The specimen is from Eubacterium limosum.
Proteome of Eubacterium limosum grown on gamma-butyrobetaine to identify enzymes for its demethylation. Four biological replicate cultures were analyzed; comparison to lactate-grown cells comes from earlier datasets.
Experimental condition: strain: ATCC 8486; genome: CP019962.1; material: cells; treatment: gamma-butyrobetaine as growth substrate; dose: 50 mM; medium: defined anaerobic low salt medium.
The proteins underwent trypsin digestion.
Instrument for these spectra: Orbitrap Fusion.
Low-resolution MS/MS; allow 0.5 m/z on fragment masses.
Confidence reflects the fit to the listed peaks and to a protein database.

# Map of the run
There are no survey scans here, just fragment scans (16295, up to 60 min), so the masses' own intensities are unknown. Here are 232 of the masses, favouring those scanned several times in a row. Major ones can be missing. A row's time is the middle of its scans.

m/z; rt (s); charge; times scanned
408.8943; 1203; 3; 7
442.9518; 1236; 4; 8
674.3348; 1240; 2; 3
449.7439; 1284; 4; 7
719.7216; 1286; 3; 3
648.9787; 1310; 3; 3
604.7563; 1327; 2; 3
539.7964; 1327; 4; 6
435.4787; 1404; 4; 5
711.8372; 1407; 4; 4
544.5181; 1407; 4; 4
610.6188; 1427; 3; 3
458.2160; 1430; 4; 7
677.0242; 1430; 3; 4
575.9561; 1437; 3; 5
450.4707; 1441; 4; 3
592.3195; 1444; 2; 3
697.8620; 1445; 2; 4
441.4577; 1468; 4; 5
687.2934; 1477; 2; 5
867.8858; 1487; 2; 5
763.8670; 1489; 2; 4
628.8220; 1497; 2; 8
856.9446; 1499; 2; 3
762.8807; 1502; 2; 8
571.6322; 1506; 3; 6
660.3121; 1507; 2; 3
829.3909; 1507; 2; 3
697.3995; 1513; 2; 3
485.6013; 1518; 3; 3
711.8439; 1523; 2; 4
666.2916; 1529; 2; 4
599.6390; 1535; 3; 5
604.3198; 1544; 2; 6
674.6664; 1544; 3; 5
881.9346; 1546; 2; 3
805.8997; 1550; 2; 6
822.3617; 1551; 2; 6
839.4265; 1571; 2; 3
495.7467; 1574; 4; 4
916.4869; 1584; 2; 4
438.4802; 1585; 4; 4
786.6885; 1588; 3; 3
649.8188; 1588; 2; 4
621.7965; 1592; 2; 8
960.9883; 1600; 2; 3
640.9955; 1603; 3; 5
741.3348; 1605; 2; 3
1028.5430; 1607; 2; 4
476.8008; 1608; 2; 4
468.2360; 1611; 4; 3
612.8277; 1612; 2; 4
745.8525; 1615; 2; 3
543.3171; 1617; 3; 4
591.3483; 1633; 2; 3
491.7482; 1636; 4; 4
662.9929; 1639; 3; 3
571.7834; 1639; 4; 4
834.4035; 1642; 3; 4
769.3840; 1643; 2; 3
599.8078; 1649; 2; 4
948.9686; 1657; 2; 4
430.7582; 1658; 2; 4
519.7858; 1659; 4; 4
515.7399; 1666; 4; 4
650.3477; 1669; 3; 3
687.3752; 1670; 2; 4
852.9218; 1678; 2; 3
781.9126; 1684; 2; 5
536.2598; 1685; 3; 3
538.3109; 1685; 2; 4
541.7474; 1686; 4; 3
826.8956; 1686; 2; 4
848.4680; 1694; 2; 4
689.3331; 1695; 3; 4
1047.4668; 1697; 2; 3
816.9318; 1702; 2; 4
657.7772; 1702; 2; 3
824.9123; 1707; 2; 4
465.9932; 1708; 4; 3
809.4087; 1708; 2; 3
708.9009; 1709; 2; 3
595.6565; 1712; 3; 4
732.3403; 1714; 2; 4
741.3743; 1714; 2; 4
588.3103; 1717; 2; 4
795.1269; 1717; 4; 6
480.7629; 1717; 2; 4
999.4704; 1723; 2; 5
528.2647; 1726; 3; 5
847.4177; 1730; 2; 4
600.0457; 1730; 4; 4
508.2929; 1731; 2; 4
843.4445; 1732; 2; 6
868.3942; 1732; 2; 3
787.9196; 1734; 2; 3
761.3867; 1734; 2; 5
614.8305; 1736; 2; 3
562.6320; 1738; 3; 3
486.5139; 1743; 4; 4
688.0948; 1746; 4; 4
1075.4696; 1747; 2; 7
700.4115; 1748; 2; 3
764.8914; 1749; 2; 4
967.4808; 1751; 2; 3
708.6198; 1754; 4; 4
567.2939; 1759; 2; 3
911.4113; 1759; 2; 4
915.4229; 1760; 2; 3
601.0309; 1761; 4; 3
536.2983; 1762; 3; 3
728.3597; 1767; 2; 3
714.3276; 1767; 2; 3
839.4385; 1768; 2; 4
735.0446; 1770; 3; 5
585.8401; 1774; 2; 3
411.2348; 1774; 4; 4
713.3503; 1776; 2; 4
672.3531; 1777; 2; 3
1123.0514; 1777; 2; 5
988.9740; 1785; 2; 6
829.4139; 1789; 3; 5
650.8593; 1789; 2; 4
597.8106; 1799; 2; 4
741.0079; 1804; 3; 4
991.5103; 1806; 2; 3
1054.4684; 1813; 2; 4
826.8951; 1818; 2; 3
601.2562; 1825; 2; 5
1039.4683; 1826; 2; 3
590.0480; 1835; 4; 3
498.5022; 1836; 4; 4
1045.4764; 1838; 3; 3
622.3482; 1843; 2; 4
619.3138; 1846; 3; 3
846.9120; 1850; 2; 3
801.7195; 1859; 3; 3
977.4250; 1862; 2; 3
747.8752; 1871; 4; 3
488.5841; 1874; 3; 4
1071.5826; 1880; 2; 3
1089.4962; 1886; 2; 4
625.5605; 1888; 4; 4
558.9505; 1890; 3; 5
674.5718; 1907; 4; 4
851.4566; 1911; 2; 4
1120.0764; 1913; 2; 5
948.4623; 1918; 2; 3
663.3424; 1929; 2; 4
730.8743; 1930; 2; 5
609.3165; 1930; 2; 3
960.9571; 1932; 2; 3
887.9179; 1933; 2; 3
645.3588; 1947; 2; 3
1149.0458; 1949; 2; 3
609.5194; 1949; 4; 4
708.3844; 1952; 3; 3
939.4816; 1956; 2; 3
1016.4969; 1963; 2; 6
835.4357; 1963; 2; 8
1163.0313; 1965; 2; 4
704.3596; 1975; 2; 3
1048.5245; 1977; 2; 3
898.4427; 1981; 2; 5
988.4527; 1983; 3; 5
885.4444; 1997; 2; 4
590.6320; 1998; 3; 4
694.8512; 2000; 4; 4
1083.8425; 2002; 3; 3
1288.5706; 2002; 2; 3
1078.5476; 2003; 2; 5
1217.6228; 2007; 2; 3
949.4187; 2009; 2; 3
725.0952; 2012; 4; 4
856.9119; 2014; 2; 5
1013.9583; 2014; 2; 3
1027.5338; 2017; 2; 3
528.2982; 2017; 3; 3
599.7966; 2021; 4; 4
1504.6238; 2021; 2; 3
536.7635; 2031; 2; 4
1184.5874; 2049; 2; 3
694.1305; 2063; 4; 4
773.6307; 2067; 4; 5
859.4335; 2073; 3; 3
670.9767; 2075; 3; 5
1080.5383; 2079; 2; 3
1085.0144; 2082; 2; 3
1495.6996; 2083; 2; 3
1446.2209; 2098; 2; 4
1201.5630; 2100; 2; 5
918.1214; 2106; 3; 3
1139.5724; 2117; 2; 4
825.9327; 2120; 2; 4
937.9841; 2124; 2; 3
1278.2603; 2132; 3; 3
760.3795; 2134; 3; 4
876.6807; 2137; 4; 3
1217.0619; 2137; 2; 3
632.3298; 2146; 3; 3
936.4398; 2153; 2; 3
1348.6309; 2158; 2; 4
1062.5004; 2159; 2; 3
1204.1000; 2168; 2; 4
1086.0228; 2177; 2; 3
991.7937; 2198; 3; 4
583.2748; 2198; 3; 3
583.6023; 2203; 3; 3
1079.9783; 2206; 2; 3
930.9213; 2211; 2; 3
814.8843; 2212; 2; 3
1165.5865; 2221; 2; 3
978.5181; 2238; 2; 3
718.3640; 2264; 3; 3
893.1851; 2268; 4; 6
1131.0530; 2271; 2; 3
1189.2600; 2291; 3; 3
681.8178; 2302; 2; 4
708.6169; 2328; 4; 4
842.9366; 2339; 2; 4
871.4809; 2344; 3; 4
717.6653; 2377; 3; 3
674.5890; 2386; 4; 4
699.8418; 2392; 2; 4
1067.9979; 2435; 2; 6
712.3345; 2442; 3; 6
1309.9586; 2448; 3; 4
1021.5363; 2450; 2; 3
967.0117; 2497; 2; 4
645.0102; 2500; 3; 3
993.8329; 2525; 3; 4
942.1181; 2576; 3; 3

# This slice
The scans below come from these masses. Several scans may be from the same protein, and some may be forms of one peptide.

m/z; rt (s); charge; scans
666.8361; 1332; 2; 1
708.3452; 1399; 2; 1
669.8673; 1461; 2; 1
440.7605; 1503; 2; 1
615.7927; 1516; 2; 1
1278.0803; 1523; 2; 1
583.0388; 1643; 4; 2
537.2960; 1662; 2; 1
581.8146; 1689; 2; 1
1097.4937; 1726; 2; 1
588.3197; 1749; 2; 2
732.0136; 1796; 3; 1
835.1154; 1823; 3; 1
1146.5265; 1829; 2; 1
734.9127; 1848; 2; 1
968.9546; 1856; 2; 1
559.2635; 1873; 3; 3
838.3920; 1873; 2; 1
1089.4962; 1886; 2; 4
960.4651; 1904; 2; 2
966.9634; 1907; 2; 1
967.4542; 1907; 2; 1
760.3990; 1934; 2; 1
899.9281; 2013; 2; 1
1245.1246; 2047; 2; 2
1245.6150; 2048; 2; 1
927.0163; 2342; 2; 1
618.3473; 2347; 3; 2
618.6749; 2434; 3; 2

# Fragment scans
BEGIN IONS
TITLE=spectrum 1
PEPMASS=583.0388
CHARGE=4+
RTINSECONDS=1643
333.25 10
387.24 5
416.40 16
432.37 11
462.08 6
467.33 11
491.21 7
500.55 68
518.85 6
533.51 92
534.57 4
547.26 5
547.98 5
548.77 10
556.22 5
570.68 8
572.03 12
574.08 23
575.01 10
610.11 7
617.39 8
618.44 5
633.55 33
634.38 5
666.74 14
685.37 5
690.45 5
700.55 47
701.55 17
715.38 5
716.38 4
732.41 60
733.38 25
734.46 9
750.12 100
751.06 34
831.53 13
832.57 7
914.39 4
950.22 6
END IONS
Possible sequences:
1. IVHFDDSKDEVNVVDNAVADK - very high
Marked peaks:
- 333.25: y3
- 432.37: y4
- 617.39: y6
- 732.41: y7
- 831.53: y8
- 416.40: y8++
- 700.55: b12++
- 467.33: b12+++
- 750.12: b13++
- 500.55: b13+++
- 533.51: b14+++
- 633.55: b17+++
- 666.74: b18+++
- 715.38: y7-NH3
- 685.37: y13-H2O++
- 572.03: b15+++ or y11++
- 733.38: y7 isotope
- 832.57: y8 isotope

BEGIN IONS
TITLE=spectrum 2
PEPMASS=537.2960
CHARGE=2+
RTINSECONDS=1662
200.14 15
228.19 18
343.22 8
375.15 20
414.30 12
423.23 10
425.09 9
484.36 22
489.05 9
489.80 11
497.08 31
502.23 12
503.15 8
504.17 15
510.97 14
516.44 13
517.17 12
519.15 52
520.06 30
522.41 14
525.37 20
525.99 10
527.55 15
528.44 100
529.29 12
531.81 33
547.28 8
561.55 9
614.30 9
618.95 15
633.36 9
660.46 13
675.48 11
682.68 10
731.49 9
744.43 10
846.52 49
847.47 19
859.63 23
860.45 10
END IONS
Possible sequences:
1. NLDAIDLATK - high
Marked peaks:
- 547.28: y5
- 660.46: y6
- 731.49: y7
- 846.52: y8
- 228.19: b2
- 343.22: b3
- 414.30: b4
- 200.14: a2
- 528.44: prec-H2O++
- 847.47: y8 isotope

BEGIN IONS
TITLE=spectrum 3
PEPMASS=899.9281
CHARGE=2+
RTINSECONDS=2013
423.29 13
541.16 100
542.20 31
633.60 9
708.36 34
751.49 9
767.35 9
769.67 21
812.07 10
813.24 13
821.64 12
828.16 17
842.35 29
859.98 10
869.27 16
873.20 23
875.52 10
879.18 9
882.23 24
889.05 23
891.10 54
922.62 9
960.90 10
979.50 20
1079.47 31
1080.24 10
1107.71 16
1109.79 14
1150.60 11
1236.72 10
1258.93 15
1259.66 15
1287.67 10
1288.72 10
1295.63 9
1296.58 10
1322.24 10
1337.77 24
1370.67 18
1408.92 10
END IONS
Possible sequences:
1. ENFATEQSAIDAVFEK - very high
Marked peaks:
- 423.29: y3
- 708.36: y6
- 821.64: y7
- 979.50: y9
- 1107.71: y10
- 1236.72: y11
- 1337.77: y12
- 1408.92: y13
- 875.52: y8-NH3
- 1259.66: b12-H2O
- 891.10: prec-H2O++

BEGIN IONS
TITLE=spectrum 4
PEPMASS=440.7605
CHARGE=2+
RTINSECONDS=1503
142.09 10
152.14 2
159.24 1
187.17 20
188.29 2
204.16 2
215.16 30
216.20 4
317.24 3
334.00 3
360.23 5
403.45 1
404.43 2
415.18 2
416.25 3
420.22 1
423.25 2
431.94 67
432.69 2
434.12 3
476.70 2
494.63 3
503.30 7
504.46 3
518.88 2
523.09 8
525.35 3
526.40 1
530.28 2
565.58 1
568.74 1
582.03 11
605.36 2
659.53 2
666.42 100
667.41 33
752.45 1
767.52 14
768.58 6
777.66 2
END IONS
Possible sequences:
1. ITYSVIGK - very high
Marked peaks:
- 204.16: y2
- 317.24: y3
- 416.25: y4
- 503.30: y5
- 666.42: y6
- 767.52: y7
- 215.16: b2
- 360.23: b3-H2O
- 187.17: a2 or y2-NH3
- 431.94: prec-H2O++
- 504.46: y5 isotope
- 667.41: y6 isotope
- 768.58: y7 isotope

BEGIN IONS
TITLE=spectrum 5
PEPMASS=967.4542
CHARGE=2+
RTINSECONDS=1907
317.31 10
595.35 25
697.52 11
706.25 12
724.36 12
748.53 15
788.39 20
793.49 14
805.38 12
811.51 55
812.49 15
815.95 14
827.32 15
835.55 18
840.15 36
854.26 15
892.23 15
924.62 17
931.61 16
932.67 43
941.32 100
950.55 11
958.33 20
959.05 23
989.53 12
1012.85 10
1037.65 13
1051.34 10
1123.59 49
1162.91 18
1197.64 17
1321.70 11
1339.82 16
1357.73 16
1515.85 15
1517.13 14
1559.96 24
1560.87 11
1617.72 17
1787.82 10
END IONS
Possible sequences:
1. AAIYTGC[+57.0215]C[+57.0215]LLSEN[+0.9840]YGIK - high
Marked peaks:
- 317.31: y3
- 595.35: y5
- 724.36: y6
- 811.51: y7
- 924.62: y8
- 1037.65: y9
- 1197.64: y10
- 1357.73: y11
- 1515.85: y13
- 840.15: y14++
- 1123.59: b10
- 1339.82: b12
- 1617.72: b14
- 1787.82: b16
- 793.49: y7-H2O
- 1321.70: b12-H2O
- 958.33: prec-H2O++
- 812.49: y7 isotope

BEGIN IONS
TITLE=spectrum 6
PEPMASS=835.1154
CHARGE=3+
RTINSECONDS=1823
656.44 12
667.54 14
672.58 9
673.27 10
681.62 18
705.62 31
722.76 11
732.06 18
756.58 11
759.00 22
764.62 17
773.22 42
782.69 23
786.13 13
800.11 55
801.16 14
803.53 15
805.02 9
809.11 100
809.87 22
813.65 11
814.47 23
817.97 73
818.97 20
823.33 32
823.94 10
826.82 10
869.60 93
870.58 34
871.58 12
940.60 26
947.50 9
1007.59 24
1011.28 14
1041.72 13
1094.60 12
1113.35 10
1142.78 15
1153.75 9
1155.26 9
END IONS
Possible sequences:
1. NLIHC[+57.0215]AGIQSPGLTTAPAVAVDVAK - high
Marked peaks:
- 869.60: y9
- 940.60: y10
- 1041.72: y11
- 1142.78: y12
- 705.62: y15++
- 1007.59: b9
- 1094.60: b10
- 681.62: b13++
- 732.06: b14++
- 782.69: b15++
- 817.97: b16++
- 672.58: b13-H2O++
- 809.11: b16-H2O++
- 870.58: y9 isotope

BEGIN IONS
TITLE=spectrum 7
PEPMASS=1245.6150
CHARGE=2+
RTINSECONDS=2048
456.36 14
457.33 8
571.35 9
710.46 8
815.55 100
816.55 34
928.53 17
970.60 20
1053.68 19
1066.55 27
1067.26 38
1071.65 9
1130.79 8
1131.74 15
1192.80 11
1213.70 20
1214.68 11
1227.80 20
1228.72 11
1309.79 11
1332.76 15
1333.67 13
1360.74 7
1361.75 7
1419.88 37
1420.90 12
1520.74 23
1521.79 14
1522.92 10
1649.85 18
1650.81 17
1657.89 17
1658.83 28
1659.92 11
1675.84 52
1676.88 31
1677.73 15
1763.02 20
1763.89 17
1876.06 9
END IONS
Possible sequences:
1. EQAASQILETSSN[+0.9840]SDLPFDPIVK - high
Marked peaks:
- 456.36: y4
- 571.35: y5
- 815.55: y7
- 928.53: y8
- 1130.79: y10
- 1332.76: y12
- 1419.88: y13
- 1520.74: y14
- 1649.85: y15
- 1763.02: y16
- 1876.06: y17
- 970.60: b9
- 1071.65: b10
- 1360.74: b13
- 1675.84: b16
- 710.46: b7-H2O
- 1053.68: b10-H2O
- 1657.89: b16-H2O
- 1658.83: b16-NH3
- 1227.80: b12-H2O or y11-H2O
- 816.55: y7 isotope
- 1333.67: y12 isotope
- 1361.75: b13 isotope
- 1420.90: y13 isotope
- 1521.79: y14 isotope
- 1650.81: y15 isotope
- 1659.92: b16-NH3 isotope
- 1676.88: b16 isotope
- 1763.89: y16 isotope

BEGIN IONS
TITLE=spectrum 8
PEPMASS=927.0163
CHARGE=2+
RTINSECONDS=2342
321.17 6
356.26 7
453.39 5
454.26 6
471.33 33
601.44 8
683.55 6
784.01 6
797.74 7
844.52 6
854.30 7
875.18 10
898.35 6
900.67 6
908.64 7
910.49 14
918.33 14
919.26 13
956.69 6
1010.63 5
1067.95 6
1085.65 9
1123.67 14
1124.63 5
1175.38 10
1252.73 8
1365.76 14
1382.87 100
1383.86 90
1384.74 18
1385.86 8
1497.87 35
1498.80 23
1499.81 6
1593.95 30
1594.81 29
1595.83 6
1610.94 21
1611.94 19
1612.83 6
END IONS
Possible sequences:
1. NKLDPEAEILEILDIK - very high
Marked peaks:
- 601.44: y5
- 956.69: y8
- 1085.65: y9
- 1382.87: y12
- 1497.87: y13
- 1610.94: y14
- 356.26: b3
- 471.33: b4
- 1010.63: b9
- 1123.67: b10
- 1252.73: b11
- 1365.76: b12
- 453.39: b4-H2O
- 454.26: b4-NH3
- 1593.95: b14 or y14-NH3
- 918.33: prec-H2O++
- 1124.63: b10 isotope
- 1383.86: y12 isotope
- 1498.80: y13 isotope
- 1611.94: y14 isotope

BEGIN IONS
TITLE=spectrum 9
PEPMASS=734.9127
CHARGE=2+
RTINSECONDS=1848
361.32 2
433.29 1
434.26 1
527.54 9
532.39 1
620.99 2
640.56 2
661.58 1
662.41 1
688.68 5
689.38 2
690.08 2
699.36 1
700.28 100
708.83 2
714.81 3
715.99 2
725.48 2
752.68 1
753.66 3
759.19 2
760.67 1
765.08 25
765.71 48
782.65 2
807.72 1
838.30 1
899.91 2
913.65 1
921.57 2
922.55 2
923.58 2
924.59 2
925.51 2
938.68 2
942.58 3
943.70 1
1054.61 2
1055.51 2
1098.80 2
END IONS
Possible sequences:
1. VEAAC[+57.0215]NALLPVAIK - high
Marked peaks:
- 527.54: y5
- 640.56: y6
- 753.66: y7
- 942.58: b9
- 943.70: b9 isotope

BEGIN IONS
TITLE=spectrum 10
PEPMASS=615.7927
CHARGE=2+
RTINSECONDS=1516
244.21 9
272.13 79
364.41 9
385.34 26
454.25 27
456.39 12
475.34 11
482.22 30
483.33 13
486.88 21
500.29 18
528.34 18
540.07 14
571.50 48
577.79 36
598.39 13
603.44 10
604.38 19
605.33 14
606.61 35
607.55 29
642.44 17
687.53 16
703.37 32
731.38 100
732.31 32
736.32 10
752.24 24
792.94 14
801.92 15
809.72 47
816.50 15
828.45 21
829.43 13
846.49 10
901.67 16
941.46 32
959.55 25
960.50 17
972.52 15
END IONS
Possible sequences:
1. EEAGIC[+57.0215]N[+0.9840]AIPR - very high
Marked peaks:
- 272.13: y2
- 385.34: y3
- 456.39: y4
- 571.50: y5
- 731.38: y6
- 901.67: y8
- 972.52: y9
- 486.88: y9++
- 500.29: b5
- 846.49: b8
- 959.55: b9
- 482.22: b5-H2O
- 642.44: b6-H2O
- 828.45: b8-H2O
- 941.46: b9-H2O
- 606.61: prec-H2O++
- 483.33: b5-H2O isotope
- 732.31: y6 isotope
- 829.43: b8-H2O isotope
- 960.50: b9 isotope

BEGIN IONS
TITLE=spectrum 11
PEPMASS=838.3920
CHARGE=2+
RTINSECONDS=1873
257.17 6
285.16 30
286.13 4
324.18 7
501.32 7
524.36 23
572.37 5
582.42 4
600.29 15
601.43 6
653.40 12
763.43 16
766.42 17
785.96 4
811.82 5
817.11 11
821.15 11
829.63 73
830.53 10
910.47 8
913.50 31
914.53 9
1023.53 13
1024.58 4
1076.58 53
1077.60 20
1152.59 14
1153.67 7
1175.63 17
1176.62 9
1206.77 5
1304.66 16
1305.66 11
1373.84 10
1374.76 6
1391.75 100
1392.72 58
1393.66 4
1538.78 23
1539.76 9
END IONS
Possible sequences:
1. HFSEVYFLEGYER - very high
Marked peaks:
- 524.36: y4
- 653.40: y5
- 766.42: y6
- 913.50: y7
- 1076.58: y8
- 1175.63: y9
- 1304.66: y10
- 1391.75: y11
- 1538.78: y12
- 285.16: b2
- 501.32: b4
- 600.29: b5
- 763.43: b6
- 910.47: b7
- 1023.53: b8
- 1152.59: b9
- 582.42: b5-H2O
- 257.17: a2
- 572.37: a5
- 829.63: prec-H2O++
- 601.43: b5 isotope
- 914.53: y7 isotope
- 1024.58: b8 isotope
- 1077.60: y8 isotope
- 1153.67: b9 isotope
- 1176.62: y9 isotope
- 1305.66: y10 isotope
- 1392.72: y11 isotope
- 1539.76: y12 isotope

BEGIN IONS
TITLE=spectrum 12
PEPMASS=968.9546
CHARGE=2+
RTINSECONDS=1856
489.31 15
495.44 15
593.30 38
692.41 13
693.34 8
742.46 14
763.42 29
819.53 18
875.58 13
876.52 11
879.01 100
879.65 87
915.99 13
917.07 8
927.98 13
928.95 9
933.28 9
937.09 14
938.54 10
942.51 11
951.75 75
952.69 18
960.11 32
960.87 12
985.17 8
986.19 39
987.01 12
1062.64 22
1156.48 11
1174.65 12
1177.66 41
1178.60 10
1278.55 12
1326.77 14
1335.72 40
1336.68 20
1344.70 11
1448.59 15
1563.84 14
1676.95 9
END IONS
Possible sequences:
1. LM[+15.9949]IDLGTN[+0.9840]GEIAVGNC[+57.0215]DK - very high
Marked peaks:
- 593.30: y5
- 692.41: y6
- 763.42: y7
- 876.52: y8
- 1062.64: y10
- 1177.66: y11
- 1278.55: y12
- 1335.72: y13
- 1563.84: y15
- 1676.95: y16
- 489.31: b4
- 875.58: b8
- 1174.65: b11
- 1344.70: b13
- 742.46: b7-H2O
- 1326.77: b13-H2O
- 960.11: prec-H2O++
- 1178.60: y11 isotope
- 1336.68: y13 isotope

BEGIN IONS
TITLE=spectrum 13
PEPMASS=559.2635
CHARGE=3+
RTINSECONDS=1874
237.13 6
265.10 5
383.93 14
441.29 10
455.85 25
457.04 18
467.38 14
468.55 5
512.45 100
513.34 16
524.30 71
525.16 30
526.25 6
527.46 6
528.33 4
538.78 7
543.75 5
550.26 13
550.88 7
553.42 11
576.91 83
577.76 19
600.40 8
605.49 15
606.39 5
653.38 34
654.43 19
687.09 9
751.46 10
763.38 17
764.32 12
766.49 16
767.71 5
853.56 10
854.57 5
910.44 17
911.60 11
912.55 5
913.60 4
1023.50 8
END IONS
Same neutral mass as scan 11, in a different charge state and at about the same time. The peaks in common include that scan's b5, b6, b7, b8, y4, y5 and y6.
Possible sequences:
1. HFSEVYFLEGYER - very high
Marked peaks:
- 467.38: y3
- 524.30: y4
- 653.38: y5
- 766.49: y6
- 383.93: y6++
- 538.78: y8++
- 600.40: b5
- 763.38: b6
- 910.44: b7
- 455.85: b7++
- 1023.50: b8
- 512.45: b8++
- 576.91: b9++
- 605.49: b10++
- 687.09: b11++
- 751.46: b12++
- 553.42: prec-H2O+++
- 468.55: y3 isotope
- 525.16: y4 isotope
- 911.60: b7 isotope

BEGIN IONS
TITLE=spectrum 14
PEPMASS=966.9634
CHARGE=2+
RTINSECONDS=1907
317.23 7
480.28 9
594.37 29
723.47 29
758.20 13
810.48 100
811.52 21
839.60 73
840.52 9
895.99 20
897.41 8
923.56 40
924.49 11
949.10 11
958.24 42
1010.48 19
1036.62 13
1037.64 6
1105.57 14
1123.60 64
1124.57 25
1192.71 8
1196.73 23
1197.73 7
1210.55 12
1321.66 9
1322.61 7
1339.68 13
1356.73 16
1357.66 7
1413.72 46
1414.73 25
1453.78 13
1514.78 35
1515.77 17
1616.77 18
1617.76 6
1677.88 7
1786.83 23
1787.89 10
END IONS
Against scan 5, this peptide measures about 0.98 Da lighter. Recurring here: that scan's b10, b12 and y3.
Possible sequences:
1. AAIYTGC[+57.0215]C[+57.0215]LLSENYGIK - very high
Marked peaks:
- 317.23: y3
- 480.28: y4
- 594.37: y5
- 723.47: y6
- 810.48: y7
- 923.56: y8
- 1036.62: y9
- 1196.73: y10
- 1356.73: y11
- 1413.72: y12
- 1514.78: y13
- 758.20: y13++
- 1677.88: y14
- 839.60: y14++
- 895.99: y15++
- 897.41: b8
- 1010.48: b9
- 1123.60: b10
- 1210.55: b11
- 1339.68: b12
- 1453.78: b13
- 1616.77: b14
- 1786.83: b16
- 1105.57: b10-H2O
- 1192.71: b11-H2O
- 1321.66: b12-H2O
- 958.24: prec-H2O++
- 811.52: y7 isotope
- 924.49: y8 isotope
- 1037.64: y9 isotope
- 1124.57: b10 isotope
- 1197.73: y10 isotope
- 1357.66: y11 isotope
- 1414.73: y12 isotope
- 1515.77: y13 isotope
- 1617.76: b14 isotope
- 1787.89: b16 isotope

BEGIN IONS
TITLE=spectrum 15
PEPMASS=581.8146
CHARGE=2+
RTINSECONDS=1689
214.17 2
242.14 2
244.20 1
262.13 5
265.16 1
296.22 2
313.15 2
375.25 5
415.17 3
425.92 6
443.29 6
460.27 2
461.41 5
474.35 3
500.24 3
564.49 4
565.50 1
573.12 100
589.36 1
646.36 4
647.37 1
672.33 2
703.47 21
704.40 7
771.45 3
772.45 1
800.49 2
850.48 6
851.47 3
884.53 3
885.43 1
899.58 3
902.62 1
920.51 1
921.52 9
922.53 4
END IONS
Possible sequences:
1. QIAFGGDVISR - very high
Marked peaks:
- 262.13: y2
- 375.25: y3
- 474.35: y4
- 646.36: y6
- 703.47: y7
- 850.48: y8
- 425.92: y8++
- 921.52: y9
- 461.41: y9++
- 242.14: b2
- 460.27: b4
- 296.22: b3-NH3
- 443.29: b4-NH3
- 500.24: b5-NH3
- 672.33: b7-NH3
- 771.45: b8-NH3
- 884.53: b9-NH3
- 214.17: a2
- 573.12: prec-H2O++
- 647.37: y6 isotope
- 704.40: y7 isotope
- 772.45: b8-NH3 isotope
- 851.47: y8 isotope
- 885.43: b9-NH3 isotope
- 922.53: y9 isotope

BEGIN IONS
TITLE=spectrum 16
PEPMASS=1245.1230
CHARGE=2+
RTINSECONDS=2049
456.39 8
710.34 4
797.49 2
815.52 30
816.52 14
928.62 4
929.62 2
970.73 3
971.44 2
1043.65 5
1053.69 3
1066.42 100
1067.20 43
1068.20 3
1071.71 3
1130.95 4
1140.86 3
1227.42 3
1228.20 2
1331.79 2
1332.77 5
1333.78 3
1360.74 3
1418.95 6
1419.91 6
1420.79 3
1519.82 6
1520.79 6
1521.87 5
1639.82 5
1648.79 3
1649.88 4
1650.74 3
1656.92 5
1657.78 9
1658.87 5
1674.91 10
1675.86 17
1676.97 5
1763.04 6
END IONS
Against scan 7, the neutral mass is about 0.98 Da lighter. The peaks in common include scan 7's b9, b10, y4, y7 and y8.
Possible sequences:
1. EQAASQILETSSNSDLPFDPIVK - high
Marked peaks:
- 456.39: y4
- 815.52: y7
- 928.62: y8
- 1331.79: y12
- 1519.82: y14
- 1648.79: y15
- 970.73: b9
- 1071.71: b10
- 1674.91: b16
- 797.49: y7-H2O
- 710.34: b7-H2O
- 1053.69: b10-H2O
- 1656.92: b16-H2O
- 1657.78: b16-NH3
- 816.52: y7 isotope
- 929.62: y8 isotope
- 1520.79: y14 isotope
- 1658.87: b16-NH3 isotope

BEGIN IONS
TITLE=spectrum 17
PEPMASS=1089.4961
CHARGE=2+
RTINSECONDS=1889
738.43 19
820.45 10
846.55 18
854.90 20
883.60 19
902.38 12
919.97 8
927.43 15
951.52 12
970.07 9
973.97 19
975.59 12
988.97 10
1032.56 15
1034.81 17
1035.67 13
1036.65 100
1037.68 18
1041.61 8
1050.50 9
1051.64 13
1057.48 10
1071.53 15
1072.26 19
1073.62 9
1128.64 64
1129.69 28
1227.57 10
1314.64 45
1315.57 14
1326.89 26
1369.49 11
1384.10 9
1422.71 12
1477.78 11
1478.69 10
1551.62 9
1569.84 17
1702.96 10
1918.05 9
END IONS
Possible sequences:
1. EVLAC[+57.0215]QYSVSDGMEIYASR - very high
Marked peaks:
- 738.43: y6
- 1041.61: y9
- 1128.64: y10
- 1227.57: y11
- 1314.64: y12
- 1477.78: y13
- 883.60: y15++
- 975.59: y17++
- 951.52: b8
- 1050.50: b9
- 1569.84: b14
- 846.55: b7-H2O
- 1032.56: b9-H2O
- 1422.71: b13-H2O
- 1129.69: y10 isotope
- 1315.57: y12 isotope
- 1478.69: y13 isotope

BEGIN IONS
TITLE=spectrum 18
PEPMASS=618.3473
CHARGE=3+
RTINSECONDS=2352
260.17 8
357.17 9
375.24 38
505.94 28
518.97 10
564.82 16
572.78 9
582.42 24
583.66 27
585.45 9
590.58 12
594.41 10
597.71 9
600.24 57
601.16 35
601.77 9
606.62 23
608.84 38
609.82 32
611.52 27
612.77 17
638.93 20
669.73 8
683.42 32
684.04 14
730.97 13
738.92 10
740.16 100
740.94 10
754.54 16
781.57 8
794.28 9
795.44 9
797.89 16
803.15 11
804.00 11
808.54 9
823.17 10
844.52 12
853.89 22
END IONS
Possible sequences:
1. NKLDPEAEILEILDIK - high
Marked peaks:
- 260.17: y2
- 375.24: y3
- 505.94: b9++
- 683.42: b12++
- 740.16: b13++
- 853.89: b15++
- 357.17: y3-H2O

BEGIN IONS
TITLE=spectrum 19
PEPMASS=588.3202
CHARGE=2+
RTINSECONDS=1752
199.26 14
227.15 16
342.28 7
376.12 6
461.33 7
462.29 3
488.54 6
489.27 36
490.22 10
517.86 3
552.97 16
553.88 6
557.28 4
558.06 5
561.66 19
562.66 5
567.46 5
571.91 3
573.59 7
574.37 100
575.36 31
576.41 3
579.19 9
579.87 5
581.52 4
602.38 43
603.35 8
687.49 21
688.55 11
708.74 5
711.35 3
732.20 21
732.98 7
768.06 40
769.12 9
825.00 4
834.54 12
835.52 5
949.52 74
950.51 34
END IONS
Possible sequences:
1. IIDFIPSNEK - high
Marked peaks:
- 574.37: y5
- 687.49: y6
- 834.54: y7
- 949.52: y8
- 227.15: b2
- 342.28: b3
- 489.27: b4
- 602.38: b5
- 557.28: y5-NH3
- 199.26: a2
- 461.33: a4
- 579.19: prec-H2O++
- 490.22: b4 isotope
- 575.36: y5 isotope
- 603.35: b5 isotope
- 688.55: y6 isotope
- 835.52: y7 isotope
- 950.51: y8 isotope

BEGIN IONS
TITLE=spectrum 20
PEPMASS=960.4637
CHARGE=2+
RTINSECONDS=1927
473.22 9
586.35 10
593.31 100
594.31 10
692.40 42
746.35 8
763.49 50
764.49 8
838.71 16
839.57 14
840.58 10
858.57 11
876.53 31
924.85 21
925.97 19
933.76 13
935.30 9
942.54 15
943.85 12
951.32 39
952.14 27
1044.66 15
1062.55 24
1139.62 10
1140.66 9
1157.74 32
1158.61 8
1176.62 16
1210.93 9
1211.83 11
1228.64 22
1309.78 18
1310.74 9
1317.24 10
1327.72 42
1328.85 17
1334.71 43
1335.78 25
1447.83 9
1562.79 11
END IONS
Against scan 12, this peptide measures about 16.98 Da lighter. Recurring here: scan 12's y5, y6, y7, y8 and y10. Shifted by that mass: scan 12's b8 to 858.57, b11 to 1157.74, b13 to 1327.72.
Possible sequences:
1. LMIDLGTNGEIAVGNC[+57.0215]DK - very high
Marked peaks:
- 593.31: y5
- 692.40: y6
- 763.49: y7
- 876.53: y8
- 1062.55: y10
- 1176.62: y11
- 1334.71: y13
- 1447.83: y14
- 1562.79: y15
- 838.71: y16++
- 473.22: b4
- 586.35: b5
- 858.57: b8
- 1044.66: b10
- 1157.74: b11
- 1228.64: b12
- 1327.72: b13
- 746.35: y7-NH3
- 1139.62: b11-H2O
- 1309.78: b13-H2O
- 951.32: prec-H2O++
- 594.31: y5 isotope
- 764.49: y7 isotope
- 1328.85: b13 isotope
- 1335.78: y13 isotope

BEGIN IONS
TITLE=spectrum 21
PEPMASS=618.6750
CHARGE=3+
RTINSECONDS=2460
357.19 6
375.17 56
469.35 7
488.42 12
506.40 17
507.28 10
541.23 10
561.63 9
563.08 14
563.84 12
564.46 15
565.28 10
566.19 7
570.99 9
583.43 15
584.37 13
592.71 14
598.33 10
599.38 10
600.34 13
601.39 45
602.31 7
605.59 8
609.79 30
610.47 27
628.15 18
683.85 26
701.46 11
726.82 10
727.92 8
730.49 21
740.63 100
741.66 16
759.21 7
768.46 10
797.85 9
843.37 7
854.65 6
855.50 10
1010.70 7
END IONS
Relative to scan 18, this peptide measures about 0.98 Da heavier. Recurring here: scan 18's b9++, b12++, b13++ and y3.
Possible sequences:
1. N[+0.9840]KLDPEAEILEILDIK - high
Marked peaks:
- 375.17: y3
- 488.42: y4
- 601.39: y5
- 730.49: y6
- 843.37: y7
- 506.40: b9++
- 563.08: b10++
- 683.85: b12++
- 740.63: b13++
- 797.85: b14++
- 854.65: b15++
- 583.43: y5-H2O
- 602.31: y5 isotope

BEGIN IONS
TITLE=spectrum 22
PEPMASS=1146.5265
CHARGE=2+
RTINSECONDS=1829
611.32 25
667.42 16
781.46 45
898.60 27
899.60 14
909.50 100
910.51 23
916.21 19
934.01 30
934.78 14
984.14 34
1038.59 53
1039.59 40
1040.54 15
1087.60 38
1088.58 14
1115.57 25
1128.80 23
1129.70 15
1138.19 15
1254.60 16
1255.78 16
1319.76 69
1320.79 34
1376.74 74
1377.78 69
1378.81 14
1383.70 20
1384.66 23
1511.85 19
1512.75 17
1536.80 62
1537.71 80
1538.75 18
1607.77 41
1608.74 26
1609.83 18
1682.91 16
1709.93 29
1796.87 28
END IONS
Possible sequences:
1. YYVASTAC[+57.0215]GPALEGAGLTM[+15.9949]GMR - low
2. YYVASTAC[+57.0215]GPALEGAGLTMGM[+15.9949]R - low
The site of the modification is ambiguous.
Marked peaks, taking the likeliest candidate:
- 611.32: y5
- 781.46: y7
- 909.50: y9
- 1038.59: y10
- 1319.76: y13
- 1376.74: y14
- 1536.80: y15
- 1607.77: y16
- 898.60: y18++
- 934.01: y19++
- 1254.60: b12
- 1383.70: b13
- 1511.85: b15
- 667.42: b6-H2O
- 910.51: y9 isotope
- 1039.59: y10 isotope
- 1320.79: y13 isotope
- 1377.78: y14 isotope
- 1512.75: b15 isotope
- 1608.74: y16 isotope

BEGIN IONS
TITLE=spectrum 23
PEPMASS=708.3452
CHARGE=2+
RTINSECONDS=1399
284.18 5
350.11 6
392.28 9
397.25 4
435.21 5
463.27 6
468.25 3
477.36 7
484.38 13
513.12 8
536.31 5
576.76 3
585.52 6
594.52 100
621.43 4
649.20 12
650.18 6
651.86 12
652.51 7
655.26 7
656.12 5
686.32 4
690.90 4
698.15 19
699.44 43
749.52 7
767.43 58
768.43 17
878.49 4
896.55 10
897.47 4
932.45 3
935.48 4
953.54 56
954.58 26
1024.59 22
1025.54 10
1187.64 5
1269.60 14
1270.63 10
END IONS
Possible sequences:
1. IDYAGEGPESLHK - very high
Marked peaks:
- 284.18: y2
- 397.25: y3
- 484.38: y4
- 767.43: y7
- 896.55: y8
- 953.54: y9
- 477.36: y9++
- 1024.59: y10
- 1187.64: y11
- 594.52: y11++
- 651.86: y12++
- 392.28: b3
- 463.27: b4
- 649.20: b6
- 932.45: b9
- 1269.60: b12
- 749.52: y7-H2O
- 878.49: y8-H2O
- 935.48: y9-H2O
- 585.52: y11-H2O++
- 435.21: a4
- 621.43: a6
- 699.44: prec-H2O++
- 650.18: b6 isotope
- 768.43: y7 isotope
- 897.47: y8 isotope
- 954.58: y9 isotope
- 1025.54: y10 isotope
- 1270.63: b12 isotope

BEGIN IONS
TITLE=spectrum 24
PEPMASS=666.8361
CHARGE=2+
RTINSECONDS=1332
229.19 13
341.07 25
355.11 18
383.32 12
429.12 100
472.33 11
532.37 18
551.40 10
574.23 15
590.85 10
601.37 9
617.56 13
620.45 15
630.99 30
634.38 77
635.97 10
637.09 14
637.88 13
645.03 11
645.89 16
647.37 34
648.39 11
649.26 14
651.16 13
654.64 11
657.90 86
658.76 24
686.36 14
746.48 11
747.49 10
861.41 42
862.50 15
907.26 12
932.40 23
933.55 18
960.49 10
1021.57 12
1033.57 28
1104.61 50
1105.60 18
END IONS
Possible sequences:
1. VEATADVDGTQVK - very high
Marked peaks:
- 532.37: y5
- 647.37: y6
- 746.48: y7
- 861.41: y8
- 932.40: y9
- 1033.57: y10
- 1104.61: y11
- 617.56: y12++
- 229.19: b2
- 472.33: b5
- 686.36: b7
- 383.32: b4-H2O
- 657.90: prec-H2O++
- 648.39: y6 isotope
- 862.50: y8 isotope
- 1105.60: y11 isotope

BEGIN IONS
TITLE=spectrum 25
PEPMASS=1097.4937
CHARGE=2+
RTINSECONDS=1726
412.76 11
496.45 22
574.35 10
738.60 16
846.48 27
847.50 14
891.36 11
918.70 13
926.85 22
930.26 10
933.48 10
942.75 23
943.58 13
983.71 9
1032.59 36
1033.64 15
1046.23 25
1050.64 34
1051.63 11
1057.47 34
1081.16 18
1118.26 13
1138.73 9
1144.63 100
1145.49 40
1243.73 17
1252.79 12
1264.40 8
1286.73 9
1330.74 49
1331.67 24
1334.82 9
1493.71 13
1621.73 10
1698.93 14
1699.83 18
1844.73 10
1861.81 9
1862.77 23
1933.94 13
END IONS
Relative to scan 17, this peptide measures about 16.00 Da heavier. The peaks in common include scan 17's b9 and y6. Shifted by that mass: scan 17's y9 to 1057.47, y10 to 1144.63, y11 to 1243.73, y12 to 1330.74, y13 to 1493.71.
Possible sequences:
1. EVLAC[+57.0215]QYSVSDGM[+15.9949]EIYASR - very high
Marked peaks:
- 496.45: y4
- 738.60: y6
- 942.75: y8
- 1057.47: y9
- 1144.63: y10
- 1243.73: y11
- 1330.74: y12
- 1493.71: y13
- 1621.73: y14
- 983.71: y17++
- 1050.64: b9
- 1252.79: b11
- 1698.93: b15
- 1861.81: b16
- 846.48: b7-H2O
- 933.48: b8-H2O
- 1032.59: b9-H2O
- 943.58: y8 isotope
- 1051.63: b9 isotope
- 1145.49: y10 isotope
- 1331.67: y12 isotope
- 1699.83: b15 isotope

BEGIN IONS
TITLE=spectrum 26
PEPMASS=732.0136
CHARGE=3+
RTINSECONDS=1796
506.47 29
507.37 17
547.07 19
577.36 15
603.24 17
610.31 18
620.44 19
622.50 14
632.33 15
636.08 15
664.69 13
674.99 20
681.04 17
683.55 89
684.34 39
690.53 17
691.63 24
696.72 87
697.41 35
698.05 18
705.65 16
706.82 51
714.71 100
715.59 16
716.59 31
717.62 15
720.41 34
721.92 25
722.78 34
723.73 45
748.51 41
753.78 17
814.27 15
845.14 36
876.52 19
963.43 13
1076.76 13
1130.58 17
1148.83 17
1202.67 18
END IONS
Possible sequences:
1. IVEEC[+57.0215]MSGELAQVQNPYAR - high
Marked peaks:
- 506.47: y4
- 620.44: y5
- 748.51: y6
- 610.31: b11++
- 723.73: b13++
- 845.14: b15++
- 636.08: y11-H2O++
- 1130.58: b10-H2O

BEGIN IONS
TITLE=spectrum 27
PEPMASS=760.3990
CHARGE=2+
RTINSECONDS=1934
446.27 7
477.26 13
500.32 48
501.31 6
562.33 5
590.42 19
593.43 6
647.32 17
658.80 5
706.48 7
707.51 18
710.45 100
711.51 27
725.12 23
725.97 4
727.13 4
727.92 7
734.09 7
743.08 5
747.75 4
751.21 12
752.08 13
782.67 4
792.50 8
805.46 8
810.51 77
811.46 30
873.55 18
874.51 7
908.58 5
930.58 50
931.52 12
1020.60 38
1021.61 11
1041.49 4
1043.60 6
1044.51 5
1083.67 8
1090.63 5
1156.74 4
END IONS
Possible sequences:
1. AYEILGYPLPNNR - very high
Marked peaks:
- 500.32: y4
- 710.45: y6
- 873.55: y7
- 930.58: y8
- 1043.60: y9
- 1156.74: y10
- 725.12: y12++
- 477.26: b4
- 590.42: b5
- 647.32: b6
- 810.51: b7
- 1020.60: b9
- 792.50: b7-H2O
- 562.33: a5
- 751.21: prec-H2O++
- 501.31: y4 isotope
- 711.51: y6 isotope
- 811.46: b7 isotope
- 874.51: y7 isotope
- 931.52: y8 isotope
- 1021.61: b9 isotope

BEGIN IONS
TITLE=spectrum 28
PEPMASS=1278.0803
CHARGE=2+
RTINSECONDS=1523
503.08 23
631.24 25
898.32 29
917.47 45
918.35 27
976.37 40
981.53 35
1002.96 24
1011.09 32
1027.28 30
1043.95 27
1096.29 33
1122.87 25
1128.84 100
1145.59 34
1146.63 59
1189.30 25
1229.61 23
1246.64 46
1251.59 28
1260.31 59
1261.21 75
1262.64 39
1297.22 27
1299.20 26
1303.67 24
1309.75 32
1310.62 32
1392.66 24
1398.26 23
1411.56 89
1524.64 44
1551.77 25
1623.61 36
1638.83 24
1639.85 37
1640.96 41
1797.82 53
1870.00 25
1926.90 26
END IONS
Possible sequences:
1. ALDSNEGAGTTQTYNDGGSGDGNIIK - high
Marked peaks:
- 917.47: y10
- 1146.63: y12
- 1309.75: y13
- 1639.85: y16
- 1797.82: y18
- 1128.84: y23++
- 1145.59: b12
- 1246.64: b13
- 1638.83: b16
- 1229.61: b13-NH3
- 1392.66: b14-NH3
- 918.35: y10 isotope
- 1310.62: y13 isotope
- 1640.96: y16 isotope

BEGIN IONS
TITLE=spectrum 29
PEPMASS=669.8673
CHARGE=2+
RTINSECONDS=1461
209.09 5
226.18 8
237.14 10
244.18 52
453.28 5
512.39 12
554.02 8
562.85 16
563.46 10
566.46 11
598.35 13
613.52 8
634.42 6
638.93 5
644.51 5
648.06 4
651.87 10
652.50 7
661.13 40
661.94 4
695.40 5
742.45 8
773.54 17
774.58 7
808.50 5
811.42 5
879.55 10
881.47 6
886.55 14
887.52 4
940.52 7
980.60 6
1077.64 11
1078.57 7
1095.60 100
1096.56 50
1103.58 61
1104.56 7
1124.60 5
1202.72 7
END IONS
Possible sequences:
1. ITTHIELATDPK - very high
Marked peaks:
- 244.18: y2
- 644.51: y6
- 773.54: y7
- 886.55: y8
- 512.39: y9++
- 1124.60: y10
- 562.85: y10++
- 613.52: y11++
- 453.28: b4
- 566.46: b5
- 695.40: b6
- 808.50: b7
- 879.55: b8
- 980.60: b9
- 1095.60: b10
- 226.18: y2-H2O
- 554.02: y10-H2O++
- 1077.64: b10-H2O
- 661.13: prec-H2O++
- 774.58: y7 isotope
- 887.52: y8 isotope
- 1078.57: b10-H2O isotope
- 1096.56: b10 isotope

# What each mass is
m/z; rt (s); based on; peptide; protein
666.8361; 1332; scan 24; VEATADVDGTQVK; Ig-like domain-containing protein (A0ABT5UUK4)
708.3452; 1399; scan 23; IDYAGEGPESLHK; ramQ
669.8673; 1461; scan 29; ITTHIELATDPK; ramQ
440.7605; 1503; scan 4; ITYSVIGK; ramQ
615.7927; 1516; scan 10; EEAGIC[+57.0215]N[+0.9840]AIPR; ramQ
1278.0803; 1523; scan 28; ALDSNEGAGTTQTYNDGGSGDGNIIK; Ig-like domain-containing protein (A0ABT5UUK4)
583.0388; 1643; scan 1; IVHFDDSKDEVNVVDNAVADK; Ig-like domain-containing protein (A0ABT5UUK4)
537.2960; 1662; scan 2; NLDAIDLATK; Uroporphyrinogen decarboxylase family protein (A0ABT5UJY9)
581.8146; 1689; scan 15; QIAFGGDVISR; ramQ
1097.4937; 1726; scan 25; EVLAC[+57.0215]QYSVSDGM[+15.9949]EIYASR; ramQ
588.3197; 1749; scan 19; IIDFIPSNEK; ramQ
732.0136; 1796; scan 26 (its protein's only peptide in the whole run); IVEEC[+57.0215]MSGELAQVQNPYAR; ABC transporter ATP-binding protein (A0AAC9QXV9) (rests on one peptide)
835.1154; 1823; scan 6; NLIHC[+57.0215]AGIQSPGLTTAPAVAVDVAK; FAD/NAD(P)-binding oxidoreductase (A0AAC9W2I2)
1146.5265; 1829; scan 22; YYVASTAC[+57.0215]GPALEGAGLTM[+15.9949]GMR (site uncertain); ramQ
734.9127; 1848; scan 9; VEAAC[+57.0215]NALLPVAIK; Uroporphyrinogen decarboxylase family protein (A0ABT5UJY9)
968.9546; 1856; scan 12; LM[+15.9949]IDLGTN[+0.9840]GEIAVGNC[+57.0215]DK; ramQ
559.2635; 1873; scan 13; HFSEVYFLEGYER; ramQ
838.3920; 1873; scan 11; HFSEVYFLEGYER; ramQ
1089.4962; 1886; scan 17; EVLAC[+57.0215]QYSVSDGMEIYASR; ramQ
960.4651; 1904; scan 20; LMIDLGTNGEIAVGNC[+57.0215]DK; ramQ
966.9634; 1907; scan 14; AAIYTGC[+57.0215]C[+57.0215]LLSENYGIK; ramQ
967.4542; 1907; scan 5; AAIYTGC[+57.0215]C[+57.0215]LLSEN[+0.9840]YGIK; ramQ
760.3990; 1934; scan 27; AYEILGYPLPNNR; Ig-like domain-containing protein (A0ABT5UUK4)
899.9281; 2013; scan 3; ENFATEQSAIDAVFEK; FAD/NAD(P)-binding oxidoreductase (A0AAC9W2I2)
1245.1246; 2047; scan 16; EQAASQILETSSNSDLPFDPIVK; ramQ
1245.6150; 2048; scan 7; EQAASQILETSSN[+0.9840]SDLPFDPIVK; ramQ
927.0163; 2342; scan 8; NKLDPEAEILEILDIK; Ig-like domain-containing protein (A0ABT5UUK4)
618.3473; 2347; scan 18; NKLDPEAEILEILDIK; Ig-like domain-containing protein (A0ABT5UUK4)
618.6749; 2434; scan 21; N[+0.9840]KLDPEAEILEILDIK; Ig-like domain-containing protein (A0ABT5UUK4)

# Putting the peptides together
- Scans 1, 8, 18, 21, 24, 27 and 28: 5 peptides of Ig-like domain-containing protein (PTZ04_20525, A0ABT5UUK4). These scans cover residues 74-86, 283-295, 327-342, 377-397 and 501-526 of its 582 residues.
- Scans 2 and 9: 2 peptides of Uroporphyrinogen decarboxylase family protein (PTZ04_03050, A0ABT5UJY9). These scans cover residues 58-67 and 213-226 of its 386 residues.
- Scans 3 and 6: 2 peptides of FAD/NAD(P)-binding oxidoreductase (B2M23_09210, A0AAC9W2I2). These scans cover residues 362-377 and 416-440 of its 571 residues.
- Scans 4, 5, 7, 10, 11, 12, 13, 14, 15, 16, 17, 19, 20, 22, 23, 25 and 29: 12 peptides of Corrinoid activation enzyme RamQ (ramQ, P0DX10). These scans cover residues 56-97, 136-148, 158-167, 205-228, 337-376, 392-399, 483-499 and 554-576 of its 593 residues.